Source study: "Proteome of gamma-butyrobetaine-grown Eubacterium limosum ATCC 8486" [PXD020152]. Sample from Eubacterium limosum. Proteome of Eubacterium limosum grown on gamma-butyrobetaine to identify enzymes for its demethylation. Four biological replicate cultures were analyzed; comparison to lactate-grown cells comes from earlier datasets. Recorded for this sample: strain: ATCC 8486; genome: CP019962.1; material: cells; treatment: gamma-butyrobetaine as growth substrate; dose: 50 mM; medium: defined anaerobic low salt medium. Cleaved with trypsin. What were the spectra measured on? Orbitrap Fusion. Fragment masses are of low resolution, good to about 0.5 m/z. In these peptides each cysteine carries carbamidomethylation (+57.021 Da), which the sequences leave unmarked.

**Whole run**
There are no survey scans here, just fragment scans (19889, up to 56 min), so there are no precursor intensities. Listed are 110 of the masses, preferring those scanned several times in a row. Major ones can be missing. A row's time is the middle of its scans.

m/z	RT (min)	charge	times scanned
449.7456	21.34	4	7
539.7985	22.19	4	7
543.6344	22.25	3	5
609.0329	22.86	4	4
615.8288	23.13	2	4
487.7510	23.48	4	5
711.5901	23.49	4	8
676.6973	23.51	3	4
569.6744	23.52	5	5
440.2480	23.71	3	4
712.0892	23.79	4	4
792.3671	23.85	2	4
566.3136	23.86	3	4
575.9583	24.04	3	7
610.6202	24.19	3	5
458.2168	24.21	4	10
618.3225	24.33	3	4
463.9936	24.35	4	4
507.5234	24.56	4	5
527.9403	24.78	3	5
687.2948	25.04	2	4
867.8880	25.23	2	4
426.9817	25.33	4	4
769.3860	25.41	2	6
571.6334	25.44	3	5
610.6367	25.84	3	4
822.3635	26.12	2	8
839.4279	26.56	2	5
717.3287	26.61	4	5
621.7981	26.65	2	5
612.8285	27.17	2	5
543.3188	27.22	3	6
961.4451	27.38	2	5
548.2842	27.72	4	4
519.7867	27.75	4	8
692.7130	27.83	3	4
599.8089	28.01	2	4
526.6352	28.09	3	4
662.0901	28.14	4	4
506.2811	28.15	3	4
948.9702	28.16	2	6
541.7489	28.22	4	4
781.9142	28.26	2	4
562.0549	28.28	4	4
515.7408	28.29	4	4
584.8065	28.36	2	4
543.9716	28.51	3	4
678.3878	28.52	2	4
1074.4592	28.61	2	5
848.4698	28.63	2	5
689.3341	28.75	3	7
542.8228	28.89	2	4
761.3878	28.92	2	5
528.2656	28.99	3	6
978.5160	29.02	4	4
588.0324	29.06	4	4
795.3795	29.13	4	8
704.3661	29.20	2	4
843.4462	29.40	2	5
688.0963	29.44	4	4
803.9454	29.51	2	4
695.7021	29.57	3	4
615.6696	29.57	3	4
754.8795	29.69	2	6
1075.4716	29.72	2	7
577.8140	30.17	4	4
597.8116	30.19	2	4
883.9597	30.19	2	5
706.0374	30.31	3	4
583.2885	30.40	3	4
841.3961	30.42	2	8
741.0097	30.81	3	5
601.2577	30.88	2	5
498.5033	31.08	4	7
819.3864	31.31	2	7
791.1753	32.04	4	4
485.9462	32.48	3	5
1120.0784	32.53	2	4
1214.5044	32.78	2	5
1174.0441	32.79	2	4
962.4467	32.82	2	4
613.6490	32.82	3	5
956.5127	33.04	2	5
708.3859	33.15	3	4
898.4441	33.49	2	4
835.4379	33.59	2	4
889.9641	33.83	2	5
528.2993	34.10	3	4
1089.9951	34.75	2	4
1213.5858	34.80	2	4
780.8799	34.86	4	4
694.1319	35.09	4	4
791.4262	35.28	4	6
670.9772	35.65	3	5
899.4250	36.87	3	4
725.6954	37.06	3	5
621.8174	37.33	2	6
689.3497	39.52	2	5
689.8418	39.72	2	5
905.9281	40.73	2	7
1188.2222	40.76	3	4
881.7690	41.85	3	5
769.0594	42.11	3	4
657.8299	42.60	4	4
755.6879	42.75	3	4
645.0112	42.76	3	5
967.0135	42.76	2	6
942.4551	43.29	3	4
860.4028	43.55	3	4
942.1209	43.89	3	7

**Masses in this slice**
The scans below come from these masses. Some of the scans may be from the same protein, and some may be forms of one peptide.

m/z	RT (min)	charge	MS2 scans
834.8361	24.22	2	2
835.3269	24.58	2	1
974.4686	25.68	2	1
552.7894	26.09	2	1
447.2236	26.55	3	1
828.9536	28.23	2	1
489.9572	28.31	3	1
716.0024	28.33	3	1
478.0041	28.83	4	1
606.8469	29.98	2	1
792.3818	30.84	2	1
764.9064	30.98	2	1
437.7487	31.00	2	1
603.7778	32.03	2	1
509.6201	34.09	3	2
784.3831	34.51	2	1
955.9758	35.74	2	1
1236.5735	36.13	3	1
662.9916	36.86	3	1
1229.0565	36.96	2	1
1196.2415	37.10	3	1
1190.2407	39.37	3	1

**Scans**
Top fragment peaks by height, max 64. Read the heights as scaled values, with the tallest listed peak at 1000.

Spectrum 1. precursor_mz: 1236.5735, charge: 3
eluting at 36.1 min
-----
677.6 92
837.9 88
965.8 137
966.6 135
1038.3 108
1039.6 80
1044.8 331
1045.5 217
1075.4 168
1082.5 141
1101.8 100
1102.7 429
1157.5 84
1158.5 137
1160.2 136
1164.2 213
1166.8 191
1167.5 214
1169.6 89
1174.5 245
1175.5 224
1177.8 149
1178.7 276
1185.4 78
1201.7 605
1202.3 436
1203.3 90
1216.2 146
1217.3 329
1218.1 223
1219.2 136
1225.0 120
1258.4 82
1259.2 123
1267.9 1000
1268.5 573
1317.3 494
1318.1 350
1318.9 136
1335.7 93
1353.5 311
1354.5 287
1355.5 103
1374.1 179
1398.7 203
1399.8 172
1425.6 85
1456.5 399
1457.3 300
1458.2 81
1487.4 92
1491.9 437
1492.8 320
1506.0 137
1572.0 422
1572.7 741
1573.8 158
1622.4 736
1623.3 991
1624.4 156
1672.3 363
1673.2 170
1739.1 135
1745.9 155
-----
Putative peptide: AFFVTCADYVTTEDGTGVVHIAPAFGEDDYQVGR (0.99)
Explained peaks: {"y24^2": 1267.9, "y30^2": 1622.4, "y25^2": 1317.3, "y28^2": 1491.9, "y29^2": 1572.0, "y27^2": 1456.5, "y20^2": 1044.8, "y23^2": 1217.3, "y12": 1353.5, "y12 iso1": 1354.5, "b10": 1174.5, "b10 iso1": 1175.5, "y10-18": 1167.5, "y32^3": 1164.2, "y26^2": 1398.7, "y22^2": 1166.8, "b9": 1075.4, "y18^2": 965.8, "b32^2": 1739.1, "y9": 1038.3, "b25^2": 1335.7, "y15^2": 837.9, "y10": 1185.4}

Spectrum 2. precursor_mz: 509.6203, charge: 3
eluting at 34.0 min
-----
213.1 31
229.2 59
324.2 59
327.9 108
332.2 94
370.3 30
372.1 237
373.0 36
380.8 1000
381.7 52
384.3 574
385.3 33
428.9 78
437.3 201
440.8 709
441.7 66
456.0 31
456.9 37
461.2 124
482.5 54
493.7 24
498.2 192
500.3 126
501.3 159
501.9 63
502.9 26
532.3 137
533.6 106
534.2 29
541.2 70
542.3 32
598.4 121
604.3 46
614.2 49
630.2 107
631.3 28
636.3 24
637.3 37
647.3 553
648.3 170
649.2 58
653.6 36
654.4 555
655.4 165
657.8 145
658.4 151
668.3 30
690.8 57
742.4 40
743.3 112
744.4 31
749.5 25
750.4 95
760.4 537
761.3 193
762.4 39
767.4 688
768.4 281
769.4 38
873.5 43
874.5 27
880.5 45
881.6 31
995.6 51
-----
Putative peptide: VLVNDLILDAEGQK (0.99)
Explained peaks: {"y7^2": 380.8, "b8^2": 440.8, "b7": 767.4, "b7^2": 384.3, "b6": 654.4, "y6": 647.3, "y7": 760.4, "b7 iso1": 768.4, "y8^2": 437.3, "y7 iso1": 761.3, "b9^2": 498.2, "y6 iso1": 648.3, "b6 iso1": 655.4, "y12^2": 657.8, "y5": 532.3, "y4": 461.2, "b11^2": 598.4, "b6^2": 327.9, "y6-17": 630.2, "y3": 332.2, "b5": 541.2, "y6^2": 324.2, "b9": 995.6, "b8": 880.5, "y8": 873.5, "y7-18": 742.4, "b6-17": 637.3, "b2": 213.1, "b8 iso1": 881.6, "y6-17 iso1": 631.3, "y8 iso1": 874.5}

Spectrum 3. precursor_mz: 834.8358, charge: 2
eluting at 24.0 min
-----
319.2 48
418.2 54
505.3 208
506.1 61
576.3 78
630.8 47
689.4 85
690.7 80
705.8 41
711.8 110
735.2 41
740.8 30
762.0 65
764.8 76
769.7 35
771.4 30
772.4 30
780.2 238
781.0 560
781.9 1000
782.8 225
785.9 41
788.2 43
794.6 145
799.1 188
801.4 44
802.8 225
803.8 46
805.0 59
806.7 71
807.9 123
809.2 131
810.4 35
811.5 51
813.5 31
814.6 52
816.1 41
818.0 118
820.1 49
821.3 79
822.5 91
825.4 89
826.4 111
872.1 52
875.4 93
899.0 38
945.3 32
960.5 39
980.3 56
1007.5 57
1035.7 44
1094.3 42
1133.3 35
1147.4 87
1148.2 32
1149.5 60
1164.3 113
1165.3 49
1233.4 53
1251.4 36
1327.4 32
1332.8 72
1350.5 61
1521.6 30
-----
Putative peptide: CDDENCGELASVGSR (0.99)
Explained peaks: {"y5": 505.3, "b10": 1164.3, "y9": 875.4, "b10-17": 1147.4, "y7": 689.4, "y6": 576.3, "b12": 1350.5, "y11": 1149.5, "b8": 980.3, "y4": 418.2, "b11-18": 1233.4, "b10 iso1": 1165.3, "y3": 319.2, "y8-17": 801.4, "b11": 1251.4, "b10-17 iso1": 1148.2}

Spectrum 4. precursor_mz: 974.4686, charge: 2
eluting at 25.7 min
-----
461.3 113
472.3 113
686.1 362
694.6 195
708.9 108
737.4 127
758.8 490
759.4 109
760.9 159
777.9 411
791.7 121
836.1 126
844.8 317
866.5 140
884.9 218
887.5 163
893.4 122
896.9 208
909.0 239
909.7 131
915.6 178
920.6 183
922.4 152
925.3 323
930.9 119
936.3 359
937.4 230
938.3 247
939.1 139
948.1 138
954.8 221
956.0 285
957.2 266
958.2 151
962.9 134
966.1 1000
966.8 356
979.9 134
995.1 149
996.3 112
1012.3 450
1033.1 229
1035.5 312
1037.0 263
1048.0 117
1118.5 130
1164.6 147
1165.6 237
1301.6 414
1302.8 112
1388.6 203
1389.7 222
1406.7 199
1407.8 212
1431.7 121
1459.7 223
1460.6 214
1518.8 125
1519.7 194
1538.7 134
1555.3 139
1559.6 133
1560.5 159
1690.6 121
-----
Putative peptide: CGTGLASHEVAQGYQEIK (0.99)
Explained peaks: {"b10": 1012.3, "y11": 1301.6, "y14-18^2": 777.9, "y8": 936.3, "b16^2": 844.8, "y9": 1035.5, "y8 iso1": 937.4, "y13": 1459.7, "y13 iso1": 1460.6, "y12": 1388.6, "b15 iso1": 1560.5, "y10": 1164.6, "b15": 1559.6, "y6": 737.4, "b14": 1431.7, "y11 iso1": 1302.8}

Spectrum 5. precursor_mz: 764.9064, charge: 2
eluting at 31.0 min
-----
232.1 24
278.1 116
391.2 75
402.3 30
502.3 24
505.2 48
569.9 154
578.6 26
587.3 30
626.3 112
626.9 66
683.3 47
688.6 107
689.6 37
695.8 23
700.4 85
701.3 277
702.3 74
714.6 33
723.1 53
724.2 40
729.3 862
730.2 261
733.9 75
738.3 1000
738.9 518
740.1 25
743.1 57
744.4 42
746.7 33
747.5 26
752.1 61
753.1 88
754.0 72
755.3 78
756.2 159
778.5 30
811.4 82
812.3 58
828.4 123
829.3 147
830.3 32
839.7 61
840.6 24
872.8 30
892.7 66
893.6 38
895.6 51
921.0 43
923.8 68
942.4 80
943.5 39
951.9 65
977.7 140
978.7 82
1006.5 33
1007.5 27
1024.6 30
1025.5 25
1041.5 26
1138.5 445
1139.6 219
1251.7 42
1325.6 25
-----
Putative peptide: YNLPVLQPVGEDGK (0.99)
Explained peaks: {"y11": 1138.5, "y7": 701.3, "y11 iso1": 1139.6, "precursor-18^2": 756.2, "y11^2": 569.9, "y8": 829.3, "b7": 828.4, "b2": 278.1, "y12^2": 626.3, "b6": 700.4, "b7-17": 811.4, "y9": 942.4, "b3": 391.2, "y7 iso1": 702.3, "y5": 505.2, "y12": 1251.7, "y9 iso1": 943.5, "b9-18": 1006.5, "y8 iso1": 830.3, "b9": 1024.6, "b5": 587.3, "y10": 1041.5, "b12": 1325.6}

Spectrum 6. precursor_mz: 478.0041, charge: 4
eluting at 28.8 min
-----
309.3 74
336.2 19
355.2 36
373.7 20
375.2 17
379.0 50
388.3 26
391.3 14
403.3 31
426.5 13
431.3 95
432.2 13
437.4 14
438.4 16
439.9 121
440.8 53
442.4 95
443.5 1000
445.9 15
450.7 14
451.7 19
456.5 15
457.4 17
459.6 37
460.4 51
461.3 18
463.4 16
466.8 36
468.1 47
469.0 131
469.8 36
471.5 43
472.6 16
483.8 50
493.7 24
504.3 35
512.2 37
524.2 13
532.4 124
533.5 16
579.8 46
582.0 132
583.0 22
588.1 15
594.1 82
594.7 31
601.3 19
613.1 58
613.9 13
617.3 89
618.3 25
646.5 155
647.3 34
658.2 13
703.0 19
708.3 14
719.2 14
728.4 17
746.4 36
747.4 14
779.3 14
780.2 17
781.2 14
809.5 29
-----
Putative peptide: KAGWDTHGLPVEIEVEK isolated at M+1 (0.99)
Explained peaks: {"b4": 443.5, "b12^2": 646.5, "b11^2": 582.0, "b13^3": 469.0, "b10^2": 532.4, "b12^3": 431.3, "y5": 617.3, "y16^3": 594.1, "y6": 746.4, "y4": 504.3, "y5 iso1": 618.3, "y6 iso1": 747.4}

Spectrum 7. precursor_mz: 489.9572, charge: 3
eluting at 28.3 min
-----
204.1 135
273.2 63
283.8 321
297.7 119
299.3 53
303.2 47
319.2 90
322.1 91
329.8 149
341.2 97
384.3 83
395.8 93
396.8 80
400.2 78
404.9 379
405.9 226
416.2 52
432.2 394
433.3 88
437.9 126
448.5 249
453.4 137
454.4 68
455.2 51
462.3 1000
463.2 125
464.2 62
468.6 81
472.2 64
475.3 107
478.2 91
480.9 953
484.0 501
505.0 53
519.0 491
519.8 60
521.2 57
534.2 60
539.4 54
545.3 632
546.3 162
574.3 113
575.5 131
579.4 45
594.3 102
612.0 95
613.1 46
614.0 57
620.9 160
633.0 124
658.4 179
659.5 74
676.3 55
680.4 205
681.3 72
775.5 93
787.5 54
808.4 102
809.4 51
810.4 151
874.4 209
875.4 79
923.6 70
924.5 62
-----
Putative peptide: VRQPLSEIIIDGK (0.99)
Explained peaks: {"b8^2": 462.3, "y5": 545.3, "precursor-18^3": 484.0, "b9^2": 519.0, "y4": 432.2, "y8": 874.4, "y6": 658.4, "y5 iso1": 546.3, "b7": 810.4, "y6^2": 329.8, "y2": 204.1, "b10^2": 575.5, "y8^2": 437.9, "b11^2": 633.0, "b5^2": 297.7, "b5": 594.3, "b6^2": 341.2, "y3": 319.2, "y4 iso1": 433.3, "b3": 384.3, "y8 iso1": 875.4, "y6 iso1": 659.5, "b8": 923.6, "y5^2": 273.2, "y7": 787.5}

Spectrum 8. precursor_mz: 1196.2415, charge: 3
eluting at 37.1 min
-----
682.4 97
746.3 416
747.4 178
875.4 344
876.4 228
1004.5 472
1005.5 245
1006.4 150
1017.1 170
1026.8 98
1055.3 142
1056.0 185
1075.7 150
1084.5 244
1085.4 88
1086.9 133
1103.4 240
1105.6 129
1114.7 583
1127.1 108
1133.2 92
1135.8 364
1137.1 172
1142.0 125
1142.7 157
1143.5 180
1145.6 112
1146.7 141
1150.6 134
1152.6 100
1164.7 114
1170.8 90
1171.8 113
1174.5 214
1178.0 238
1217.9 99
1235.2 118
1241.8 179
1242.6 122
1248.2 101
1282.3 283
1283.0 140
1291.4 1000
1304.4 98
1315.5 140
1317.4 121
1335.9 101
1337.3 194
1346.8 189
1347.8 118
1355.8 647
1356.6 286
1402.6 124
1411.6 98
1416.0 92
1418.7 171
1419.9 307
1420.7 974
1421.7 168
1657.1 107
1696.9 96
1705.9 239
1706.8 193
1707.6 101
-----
Putative peptide: LTDAESVHLADYPAVNEDLIDEAVEEPM[Oxidation]DLVR isolated at M+2 (0.85)
Explained peaks: {"b24^2": 1291.4, "b25^2": 1355.8, "y8": 1004.5, "y6": 746.3, "y20^2": 1135.8, "y7": 875.4, "b26^2": 1419.9, "y8 iso1": 1005.5, "b20^2": 1084.5, "y9": 1103.4, "b31^2": 1705.9, "y7 iso1": 876.4, "y10": 1174.5, "b23^2": 1241.8, "y6 iso1": 747.4, "y12": 1418.7, "b12": 1315.5, "y19^2": 1086.9, "b21^2": 1142.0, "b11": 1152.6, "b31-18^2 or b16": 1696.9}

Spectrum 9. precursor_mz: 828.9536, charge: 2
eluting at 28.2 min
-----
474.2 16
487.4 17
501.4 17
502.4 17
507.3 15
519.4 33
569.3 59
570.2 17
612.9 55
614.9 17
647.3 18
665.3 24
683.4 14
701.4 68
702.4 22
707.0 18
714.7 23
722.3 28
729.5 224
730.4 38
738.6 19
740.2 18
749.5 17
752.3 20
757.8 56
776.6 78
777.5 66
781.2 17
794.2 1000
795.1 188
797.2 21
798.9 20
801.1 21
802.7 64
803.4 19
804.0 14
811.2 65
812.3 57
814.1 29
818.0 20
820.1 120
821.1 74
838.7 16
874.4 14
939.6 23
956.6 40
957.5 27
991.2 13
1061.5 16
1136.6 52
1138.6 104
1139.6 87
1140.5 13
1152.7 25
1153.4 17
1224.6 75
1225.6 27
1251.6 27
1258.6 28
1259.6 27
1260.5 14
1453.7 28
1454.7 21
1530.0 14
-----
Relative to scan 5, this peptide measures about 128.09 Da heavier. Recurring here: that scan's y7, y11 and y12. Shifted by that mass: that scan's b3 to 519.4 (b4 here), b7 to 956.6 (b8 here), b9 to 1152.7 (b10 here), b12 to 1453.7 (b13 here).
Putative peptide: KYNLPVLQPVGEDGK (0.90)
Explained peaks: {"precursor-18^2": 820.1, "y11": 1138.6, "y11 iso1": 1139.6, "y7": 701.4, "b8": 956.6, "b4": 519.4, "b13": 1453.7, "b8 iso1": 957.5, "y12": 1251.6, "b10": 1152.7, "b8-17": 939.6, "y7 iso1": 702.4, "b13 iso1": 1454.7}

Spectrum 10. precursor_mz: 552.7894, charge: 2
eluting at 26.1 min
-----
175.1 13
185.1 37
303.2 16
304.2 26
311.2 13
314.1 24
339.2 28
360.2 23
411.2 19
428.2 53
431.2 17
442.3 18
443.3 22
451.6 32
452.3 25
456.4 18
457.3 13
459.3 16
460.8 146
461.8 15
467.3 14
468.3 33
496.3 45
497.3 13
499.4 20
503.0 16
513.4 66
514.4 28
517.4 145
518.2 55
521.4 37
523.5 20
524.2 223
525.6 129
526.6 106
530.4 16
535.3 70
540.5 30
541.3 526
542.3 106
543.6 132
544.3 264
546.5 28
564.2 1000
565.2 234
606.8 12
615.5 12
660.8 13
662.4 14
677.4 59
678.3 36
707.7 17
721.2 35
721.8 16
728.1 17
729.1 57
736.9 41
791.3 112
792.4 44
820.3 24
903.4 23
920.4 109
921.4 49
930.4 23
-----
Putative peptide: ALENIPYER (0.99)
Explained peaks: {"y4": 564.2, "b5": 541.3, "y4 iso1": 565.2, "b5-17": 524.2, "y7^2": 460.8, "y8^2": 517.4, "precursor-18^2": 543.6, "y6": 791.3, "y7": 920.4, "b5 iso1": 542.3, "a5": 513.4, "y5": 677.4, "b4": 428.2, "y7 iso1": 921.4, "y6 iso1": 792.4, "b2": 185.1, "y5^2": 339.2, "y2": 304.2, "b3": 314.1, "y7-17": 903.4, "b8": 930.4, "y1": 175.1}

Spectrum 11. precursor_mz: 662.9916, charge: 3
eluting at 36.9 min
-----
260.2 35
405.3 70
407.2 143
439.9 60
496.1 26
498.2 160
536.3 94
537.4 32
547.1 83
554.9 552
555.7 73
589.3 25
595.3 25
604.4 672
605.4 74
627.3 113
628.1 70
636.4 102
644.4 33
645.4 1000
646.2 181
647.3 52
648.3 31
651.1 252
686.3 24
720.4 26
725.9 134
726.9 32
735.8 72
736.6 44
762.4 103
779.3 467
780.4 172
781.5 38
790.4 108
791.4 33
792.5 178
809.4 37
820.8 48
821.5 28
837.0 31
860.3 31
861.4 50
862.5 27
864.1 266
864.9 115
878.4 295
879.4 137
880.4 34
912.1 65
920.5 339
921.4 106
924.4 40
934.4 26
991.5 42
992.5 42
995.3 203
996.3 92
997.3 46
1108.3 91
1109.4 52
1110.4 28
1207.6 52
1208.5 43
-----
Putative peptide: TCDAVVYDALVNEEFLK isolated at M+1 (0.90)
Explained peaks: {"b11^2": 604.4, "b10^2": 554.9, "y6": 779.3, "b16^2": 920.5, "y7": 878.4, "b15^2": 864.1, "b9": 995.3, "y6 iso1": 780.4, "b9^2": 498.2, "y3": 407.2, "y7 iso1": 879.4, "b13^2": 725.9, "b14^2": 790.4, "y6-17": 762.4, "y4": 536.3, "b9 iso1": 996.3, "b10": 1108.3, "b5": 547.1, "y7^2": 439.9, "b10 iso1": 1109.4, "b11": 1207.6, "y7-17": 861.4, "b11 iso1": 1208.5, "y8": 991.5, "b8": 924.4, "b7": 809.4, "y2": 260.2, "y4 iso1": 537.4, "y7-18": 860.3, "y7-17 iso1": 862.5, "y8^2": 496.1, "y12^2": 720.4, "b11-18^2": 595.3, "y10^2": 589.3}

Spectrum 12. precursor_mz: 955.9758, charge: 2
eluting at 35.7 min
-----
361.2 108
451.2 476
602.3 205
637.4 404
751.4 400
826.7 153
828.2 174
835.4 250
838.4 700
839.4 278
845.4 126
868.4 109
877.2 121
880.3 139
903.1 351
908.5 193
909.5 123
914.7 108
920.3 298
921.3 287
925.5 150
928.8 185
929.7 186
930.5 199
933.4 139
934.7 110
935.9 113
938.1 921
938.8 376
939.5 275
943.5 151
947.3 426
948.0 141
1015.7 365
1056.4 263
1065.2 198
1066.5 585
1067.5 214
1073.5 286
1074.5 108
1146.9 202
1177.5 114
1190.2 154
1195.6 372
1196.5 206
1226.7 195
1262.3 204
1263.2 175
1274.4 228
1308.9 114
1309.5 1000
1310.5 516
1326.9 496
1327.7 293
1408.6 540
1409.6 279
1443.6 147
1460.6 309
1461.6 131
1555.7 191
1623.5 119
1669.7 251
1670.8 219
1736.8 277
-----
Putative peptide: IQNFVNEDLSNWYIR (0.99)
Explained peaks: {"y10": 1309.5, "y6": 838.4, "y8": 1066.5, "y11": 1408.6, "y10 iso1": 1310.5, "y3": 451.2, "precursor-18^2": 947.3, "y4": 637.4, "y5": 751.4, "y9": 1195.6, "b12": 1460.6, "b9": 1073.5, "y11 iso1": 1409.6, "y6 iso1": 839.4, "b14": 1736.8, "b9-17": 1056.4, "y13": 1669.7, "y13^2": 835.4, "b11": 1274.4, "y13 iso1": 1670.8, "y8 iso1": 1067.5, "y9 iso1": 1196.5, "b5": 602.3, "y12": 1555.7, "b12-17": 1443.6, "b12 iso1": 1461.6, "b7": 845.4, "y9-18": 1177.5, "b9 iso1": 1074.5}

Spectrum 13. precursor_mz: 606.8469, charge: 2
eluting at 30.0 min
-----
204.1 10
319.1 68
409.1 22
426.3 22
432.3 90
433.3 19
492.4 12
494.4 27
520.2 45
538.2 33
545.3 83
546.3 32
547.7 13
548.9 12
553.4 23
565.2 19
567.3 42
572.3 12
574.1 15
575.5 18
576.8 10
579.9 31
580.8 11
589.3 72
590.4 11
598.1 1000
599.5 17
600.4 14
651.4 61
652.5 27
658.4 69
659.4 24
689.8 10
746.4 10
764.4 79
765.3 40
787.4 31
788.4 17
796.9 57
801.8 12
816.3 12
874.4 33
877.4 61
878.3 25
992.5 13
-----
Relative to scan 7, the neutral mass is about 255.17 Da lighter. The peaks in common include scan 7's y2, y3, y4, y5, y6, y7 and y8.
Putative peptide: QPLSEIIIDGK (0.99)
Explained peaks: {"precursor-18^2": 598.1, "y4": 432.3, "y5": 545.3, "b7-17": 764.4, "y6": 658.4, "y3": 319.1, "b6-17": 651.4, "b8-17": 877.4, "b7-17 iso1": 765.3, "y8": 874.4, "b5-17": 538.2, "y5 iso1": 546.3, "y7": 787.4, "b6-17 iso1": 652.5, "y9^2": 494.4, "b8-17 iso1": 878.3, "y6 iso1": 659.4, "b4-17": 409.1, "b4": 426.3, "y4 iso1": 433.3, "y7 iso1": 788.4, "y2": 204.1}

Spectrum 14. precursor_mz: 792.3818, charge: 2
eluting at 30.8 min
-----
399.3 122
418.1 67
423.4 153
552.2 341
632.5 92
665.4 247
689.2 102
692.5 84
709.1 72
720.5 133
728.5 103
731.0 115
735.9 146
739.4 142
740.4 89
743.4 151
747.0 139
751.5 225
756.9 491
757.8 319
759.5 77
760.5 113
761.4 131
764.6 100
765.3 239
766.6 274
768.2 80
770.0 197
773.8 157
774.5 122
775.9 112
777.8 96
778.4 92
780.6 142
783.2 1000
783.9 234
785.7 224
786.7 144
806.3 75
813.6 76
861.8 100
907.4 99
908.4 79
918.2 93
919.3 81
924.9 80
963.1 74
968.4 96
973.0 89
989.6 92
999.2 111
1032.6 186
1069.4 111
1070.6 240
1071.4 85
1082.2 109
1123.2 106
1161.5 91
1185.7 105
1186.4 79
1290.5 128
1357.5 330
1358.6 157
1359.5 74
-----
Putative peptide: LLGDDYEIIEEM[Oxidation]K (0.99)
Explained peaks: {"precursor-18^2": 783.2, "y4": 552.2, "y11": 1357.5, "y5": 665.4, "y8": 1070.6, "b9": 1032.6, "y11 iso1": 1358.6, "y3": 423.4, "y12^2": 735.9, "y6-17": 761.4, "b4": 399.3, "y6-18": 760.5, "y9": 1185.7, "y7": 907.4, "y6": 778.4, "b10": 1161.5, "y8 iso1": 1071.4, "b7": 806.3}

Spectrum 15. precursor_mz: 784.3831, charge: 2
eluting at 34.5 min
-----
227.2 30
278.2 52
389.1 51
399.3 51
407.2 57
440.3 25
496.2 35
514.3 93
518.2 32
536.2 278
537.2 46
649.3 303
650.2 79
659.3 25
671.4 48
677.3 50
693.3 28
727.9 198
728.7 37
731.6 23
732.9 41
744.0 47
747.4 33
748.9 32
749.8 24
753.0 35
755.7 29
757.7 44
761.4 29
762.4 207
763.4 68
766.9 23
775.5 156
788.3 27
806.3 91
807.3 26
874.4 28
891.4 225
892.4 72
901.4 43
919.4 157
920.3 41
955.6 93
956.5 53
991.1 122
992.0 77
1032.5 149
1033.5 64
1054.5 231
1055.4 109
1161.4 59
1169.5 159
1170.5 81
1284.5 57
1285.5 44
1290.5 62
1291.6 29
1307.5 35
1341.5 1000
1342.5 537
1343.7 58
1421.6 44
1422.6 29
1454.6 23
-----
Against scan 14, the neutral mass is about 16.00 Da lighter. Shared peaks include scan 14's b4, b7, b9 and b10. Shifted by that mass: scan 14's y3 to 407.2, y4 to 536.2, y5 to 649.3, y6 to 762.4, y7 to 891.4.
Putative peptide: LLGDDYEIIEEMK (0.99)
Explained peaks: {"y11": 1341.5, "y11 iso1": 1342.5, "y5": 649.3, "y4": 536.2, "y8": 1054.5, "y7": 891.4, "y6": 762.4, "y12^2": 727.9, "y9": 1169.5, "b8": 919.4, "precursor-18^2": 775.5, "b9": 1032.5, "y8 iso1": 1055.4, "b5": 514.3, "b7": 806.3, "y9 iso1": 1170.5, "y5 iso1": 650.2, "y7 iso1": 892.4, "y6 iso1": 763.4, "b9 iso1": 1033.5, "b11": 1290.5, "b10": 1161.4, "y3": 407.2, "y10": 1284.5, "y2": 278.2, "y3-18": 389.1, "b4": 399.3, "b6": 677.3, "y11^2": 671.4, "y4 iso1": 537.2, "y10 iso1": 1285.5, "b12": 1421.6, "b8-18": 901.4, "b8 iso1": 920.3, "b5-18": 496.2, "y4-18": 518.2, "b2": 227.2, "b11 iso1": 1291.6, "b12 iso1": 1422.6, "y7-17": 874.4, "b7-18": 788.3, "b7 iso1": 807.3, "b6-18": 659.3, "y12": 1454.6}

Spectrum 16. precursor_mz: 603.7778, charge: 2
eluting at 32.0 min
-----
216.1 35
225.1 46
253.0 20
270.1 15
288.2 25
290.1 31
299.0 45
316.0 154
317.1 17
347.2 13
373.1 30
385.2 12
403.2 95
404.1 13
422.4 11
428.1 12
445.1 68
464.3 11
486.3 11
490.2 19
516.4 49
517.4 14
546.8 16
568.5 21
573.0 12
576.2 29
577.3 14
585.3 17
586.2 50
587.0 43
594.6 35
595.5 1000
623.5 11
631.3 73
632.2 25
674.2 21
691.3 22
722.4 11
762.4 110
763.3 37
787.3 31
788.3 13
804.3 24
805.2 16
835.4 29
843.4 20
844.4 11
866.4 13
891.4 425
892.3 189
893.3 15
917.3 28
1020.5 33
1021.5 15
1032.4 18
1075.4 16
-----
Putative peptide: WEEMDILDR (0.99)
Explained peaks: {"y7": 891.4, "y7 iso1": 892.3, "b2": 316.0, "y6": 762.4, "y3": 403.2, "y5": 631.3, "b3": 445.1, "y4": 516.4, "b2-17": 299.0, "y6 iso1": 763.3, "y8": 1020.5, "b6-17": 787.3, "y2": 290.1, "b4": 576.2, "b7": 917.3, "y5 iso1": 632.2, "a2": 288.2, "b6": 804.3, "b5": 691.3, "b5-17": 674.2, "b8": 1032.4, "b6 iso1": 805.2, "y8 iso1": 1021.5, "b4 iso1": 577.3, "y4 iso1": 517.4, "y3 iso1": 404.1, "b6-17 iso1": 788.3}

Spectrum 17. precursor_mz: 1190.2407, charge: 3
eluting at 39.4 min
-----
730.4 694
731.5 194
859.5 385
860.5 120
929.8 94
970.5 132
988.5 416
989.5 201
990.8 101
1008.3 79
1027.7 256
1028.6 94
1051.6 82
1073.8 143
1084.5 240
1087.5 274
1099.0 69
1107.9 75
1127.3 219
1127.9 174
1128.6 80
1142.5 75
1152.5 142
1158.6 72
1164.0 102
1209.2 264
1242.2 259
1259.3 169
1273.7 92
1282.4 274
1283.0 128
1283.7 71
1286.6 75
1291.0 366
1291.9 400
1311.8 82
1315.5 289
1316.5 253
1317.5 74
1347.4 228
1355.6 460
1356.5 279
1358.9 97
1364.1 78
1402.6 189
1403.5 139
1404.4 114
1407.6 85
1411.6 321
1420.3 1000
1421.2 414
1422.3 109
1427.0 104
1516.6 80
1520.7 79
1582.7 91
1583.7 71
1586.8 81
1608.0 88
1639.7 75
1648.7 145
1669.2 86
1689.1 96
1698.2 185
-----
Putative peptide: LTDAESVHLADYPAVNEDLIDEAVEEPMDLVR (0.90)
Explained peaks: {"b26^2": 1420.3, "y6": 730.4, "b25^2": 1355.6, "y8": 988.5, "y7": 859.5, "b24^2": 1291.0, "b26-18^2 or b26-17^2": 1411.6, "b12": 1315.5, "y9": 1087.5, "y21^2": 1209.2, "b19^2": 1027.7, "b12 iso1": 1316.5, "b20^2": 1084.5, "y8 iso1": 989.5, "y6 iso1": 731.5, "y12": 1402.6, "b31^2": 1698.2, "y20^2": 1127.9, "b30^2": 1648.7, "b11": 1152.5, "y12 iso1": 1403.5, "y8-18": 970.5, "y7 iso1": 860.5, "y24^2": 1358.9, "b15": 1582.7, "y10": 1158.6, "b15 iso1": 1583.7}

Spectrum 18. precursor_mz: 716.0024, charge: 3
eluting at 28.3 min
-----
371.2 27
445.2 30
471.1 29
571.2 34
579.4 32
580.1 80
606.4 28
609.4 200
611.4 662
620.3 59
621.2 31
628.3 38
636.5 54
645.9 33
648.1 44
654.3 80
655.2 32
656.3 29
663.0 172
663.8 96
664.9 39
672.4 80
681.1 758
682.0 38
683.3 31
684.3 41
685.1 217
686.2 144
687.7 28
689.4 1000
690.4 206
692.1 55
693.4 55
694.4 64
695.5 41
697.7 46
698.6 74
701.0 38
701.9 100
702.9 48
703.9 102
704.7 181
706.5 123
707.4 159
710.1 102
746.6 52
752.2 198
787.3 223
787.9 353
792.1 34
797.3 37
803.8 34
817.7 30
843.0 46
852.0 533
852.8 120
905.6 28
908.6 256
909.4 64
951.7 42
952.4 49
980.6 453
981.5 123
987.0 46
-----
Putative peptide: GEGSLEACALNGHEAAFGVEK (0.99)
Explained peaks: {"y16^2": 852.0, "y19^2": 980.6, "y17^2": 908.6, "y15^2 or b8-17": 787.3, "y14^2": 752.2, "y13-18^2": 663.0, "precursor-18^3": 710.1, "y11^2 or b12^2": 580.1, "y19^3": 654.3, "y12^2": 636.5, "y5": 579.4}

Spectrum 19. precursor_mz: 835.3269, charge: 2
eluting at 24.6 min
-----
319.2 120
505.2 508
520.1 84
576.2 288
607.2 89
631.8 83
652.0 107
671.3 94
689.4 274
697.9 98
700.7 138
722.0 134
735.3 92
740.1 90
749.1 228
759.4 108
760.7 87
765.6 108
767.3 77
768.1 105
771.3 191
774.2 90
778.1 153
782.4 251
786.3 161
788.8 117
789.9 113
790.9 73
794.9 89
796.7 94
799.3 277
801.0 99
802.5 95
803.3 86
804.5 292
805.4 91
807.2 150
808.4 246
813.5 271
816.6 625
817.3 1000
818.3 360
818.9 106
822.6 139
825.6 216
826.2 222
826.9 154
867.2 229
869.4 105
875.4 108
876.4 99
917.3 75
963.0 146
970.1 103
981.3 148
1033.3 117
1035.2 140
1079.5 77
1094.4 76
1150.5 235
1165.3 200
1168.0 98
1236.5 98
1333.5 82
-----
Against scan 3, this peptide measures about 0.98 Da heavier. The peaks in common include that scan's y3, y5, y6, y7 and y9.
Putative peptide: CDDEN[Deamidated]CGELASVGSR (0.99)
Explained peaks: {"y5": 505.2, "y6": 576.2, "y7": 689.4, "y11": 1150.5, "precursor-18^2": 826.2, "b10": 1165.3, "b6-17": 778.1, "b8": 981.3, "y3": 319.2, "y9": 875.4, "y13^2": 697.9, "a5": 607.2, "b4": 520.1, "b12-18": 1333.5, "a6": 767.3, "b9": 1094.4}

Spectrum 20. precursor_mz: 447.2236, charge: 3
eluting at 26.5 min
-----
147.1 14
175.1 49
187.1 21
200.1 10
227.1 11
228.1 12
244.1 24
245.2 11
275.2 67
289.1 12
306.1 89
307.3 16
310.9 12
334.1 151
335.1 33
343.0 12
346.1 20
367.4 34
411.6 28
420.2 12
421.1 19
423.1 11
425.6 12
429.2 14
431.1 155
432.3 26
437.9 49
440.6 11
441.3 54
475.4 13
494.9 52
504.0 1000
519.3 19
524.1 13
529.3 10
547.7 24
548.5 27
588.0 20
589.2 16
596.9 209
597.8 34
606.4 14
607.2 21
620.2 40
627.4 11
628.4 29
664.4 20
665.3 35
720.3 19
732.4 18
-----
Putative peptide: FWGSELTEDKK (0.99)
Explained peaks: {"y9^2": 504.0, "y10^2": 596.9, "b2": 334.1, "a2": 306.1, "y2": 275.2, "precursor-18^3": 441.3, "y5": 620.2, "y6^2": 367.4, "b5": 607.2}

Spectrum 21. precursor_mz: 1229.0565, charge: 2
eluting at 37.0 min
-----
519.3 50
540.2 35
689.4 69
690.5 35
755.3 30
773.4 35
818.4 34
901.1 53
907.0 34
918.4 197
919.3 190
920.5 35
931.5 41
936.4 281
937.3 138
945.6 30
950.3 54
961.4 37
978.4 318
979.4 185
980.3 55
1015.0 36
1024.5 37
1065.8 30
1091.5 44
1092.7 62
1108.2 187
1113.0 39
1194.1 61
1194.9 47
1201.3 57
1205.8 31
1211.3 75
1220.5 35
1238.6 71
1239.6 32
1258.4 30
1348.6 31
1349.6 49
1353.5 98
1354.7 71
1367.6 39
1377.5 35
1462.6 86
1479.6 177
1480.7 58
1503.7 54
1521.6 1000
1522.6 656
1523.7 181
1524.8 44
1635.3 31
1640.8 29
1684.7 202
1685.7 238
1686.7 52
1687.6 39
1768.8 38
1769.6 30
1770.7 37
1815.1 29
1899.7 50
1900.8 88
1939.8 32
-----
Putative peptide: ELWESQYPADFICEGIDQTR (0.99)
Explained peaks: {"y13": 1521.6, "y13 iso1": 1522.6, "y8": 978.4, "b7": 936.4, "y14 iso1": 1685.7, "y14": 1684.7, "b7-18": 918.4, "y18^2": 1108.2, "y8 iso1": 979.4, "b12": 1479.6, "b7 iso1": 937.3, "y11": 1353.5, "b12-17": 1462.6, "y10": 1238.6, "y6": 689.4, "b12 iso1": 1480.7, "y16^2": 950.3, "y13-18": 1503.7, "y4": 519.3, "y16": 1899.7, "b11-17": 1349.6, "y9": 1091.5, "b14": 1768.8, "y8-17": 961.4, "y17^2": 1015.0, "y6 iso1": 690.5, "b4-18": 540.2, "b6": 773.4, "y15^2": 907.0, "y7": 818.4, "y10 iso1": 1239.6, "b11-18": 1348.6, "b14 iso1": 1769.6, "b6-18": 755.3}

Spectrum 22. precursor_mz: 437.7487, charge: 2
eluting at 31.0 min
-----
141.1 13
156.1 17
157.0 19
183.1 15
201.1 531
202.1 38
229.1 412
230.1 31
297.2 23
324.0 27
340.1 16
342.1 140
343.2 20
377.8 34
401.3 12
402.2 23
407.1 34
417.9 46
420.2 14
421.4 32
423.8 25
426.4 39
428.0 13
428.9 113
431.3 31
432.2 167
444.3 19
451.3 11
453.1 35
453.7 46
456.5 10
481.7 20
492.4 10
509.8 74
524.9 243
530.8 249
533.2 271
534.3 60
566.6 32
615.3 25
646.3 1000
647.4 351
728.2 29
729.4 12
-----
Putative peptide: DILGDLTK (0.50); or VEIISGEK (0.05)
Explained peaks (first sequence): {"y6": 646.3, "a2": 201.1, "b2": 229.1, "y6 iso1": 647.4, "y5": 533.2, "b3": 342.1, "precursor-18^2": 428.9, "y5 iso1": 534.3, "b7": 728.2, "b7 iso1": 729.4}

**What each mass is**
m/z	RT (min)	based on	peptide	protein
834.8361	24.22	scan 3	CDDENCGELASVGSR	ileS
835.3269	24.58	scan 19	CDDEN[Deamidated]CGELASVGSR	ileS
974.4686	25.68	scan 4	CGTGLASHEVAQGYQEIK	ileS
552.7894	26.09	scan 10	ALENIPYER	ileS
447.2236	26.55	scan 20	FWGSELTEDKK	ileS
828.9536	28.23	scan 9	KYNLPVLQPVGEDGK	ileS
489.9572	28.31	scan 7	VRQPLSEIIIDGK	ileS
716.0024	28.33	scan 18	GEGSLEACALNGHEAAFGVEK	ileS
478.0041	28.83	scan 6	KAGWDTHGLPVEIEVEK isolated at M+1	ileS
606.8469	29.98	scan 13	QPLSEIIIDGK	ileS
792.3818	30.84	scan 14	LLGDDYEIIEEM[Oxidation]K	ileS
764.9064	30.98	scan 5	YNLPVLQPVGEDGK	ileS
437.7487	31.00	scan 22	DILGDLTK (uncertain)	ileS, if the peptide is right
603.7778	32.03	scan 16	WEEMDILDR	ileS
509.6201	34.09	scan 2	VLVNDLILDAEGQK	ileS
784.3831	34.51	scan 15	LLGDDYEIIEEMK	ileS
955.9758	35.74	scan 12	IQNFVNEDLSNWYIR	ileS
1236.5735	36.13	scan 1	AFFVTCADYVTTEDGTGVVHIAPAFGEDDYQVGR	ileS
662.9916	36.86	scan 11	TCDAVVYDALVNEEFLK isolated at M+1	hemC
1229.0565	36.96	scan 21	ELWESQYPADFICEGIDQTR	ileS
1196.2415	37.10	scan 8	LTDAESVHLADYPAVNEDLIDEAVEEPM[Oxidation]DLVR isolated at M+2	ileS
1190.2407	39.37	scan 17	LTDAESVHLADYPAVNEDLIDEAVEEPMDLVR	ileS

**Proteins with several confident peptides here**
- Scans 1, 2, 3, 4, 5, 6, 7, 8, 9, 10, 12, 13, 14, 15, 16, 17, 18, 19, 20 and 21: 17 peptides of Isoleucine--tRNA ligase (ileS, A0AAC9W1N0). These scans cover residues 23-31, 83-99, 186-203, 264-276, 279-287, 300-348, 463-477, 542-561, 583-596, 713-727, 733-743, 775-806, 823-835 and 1017-1037 of its 1039 residues. Scan 22 may belong here too.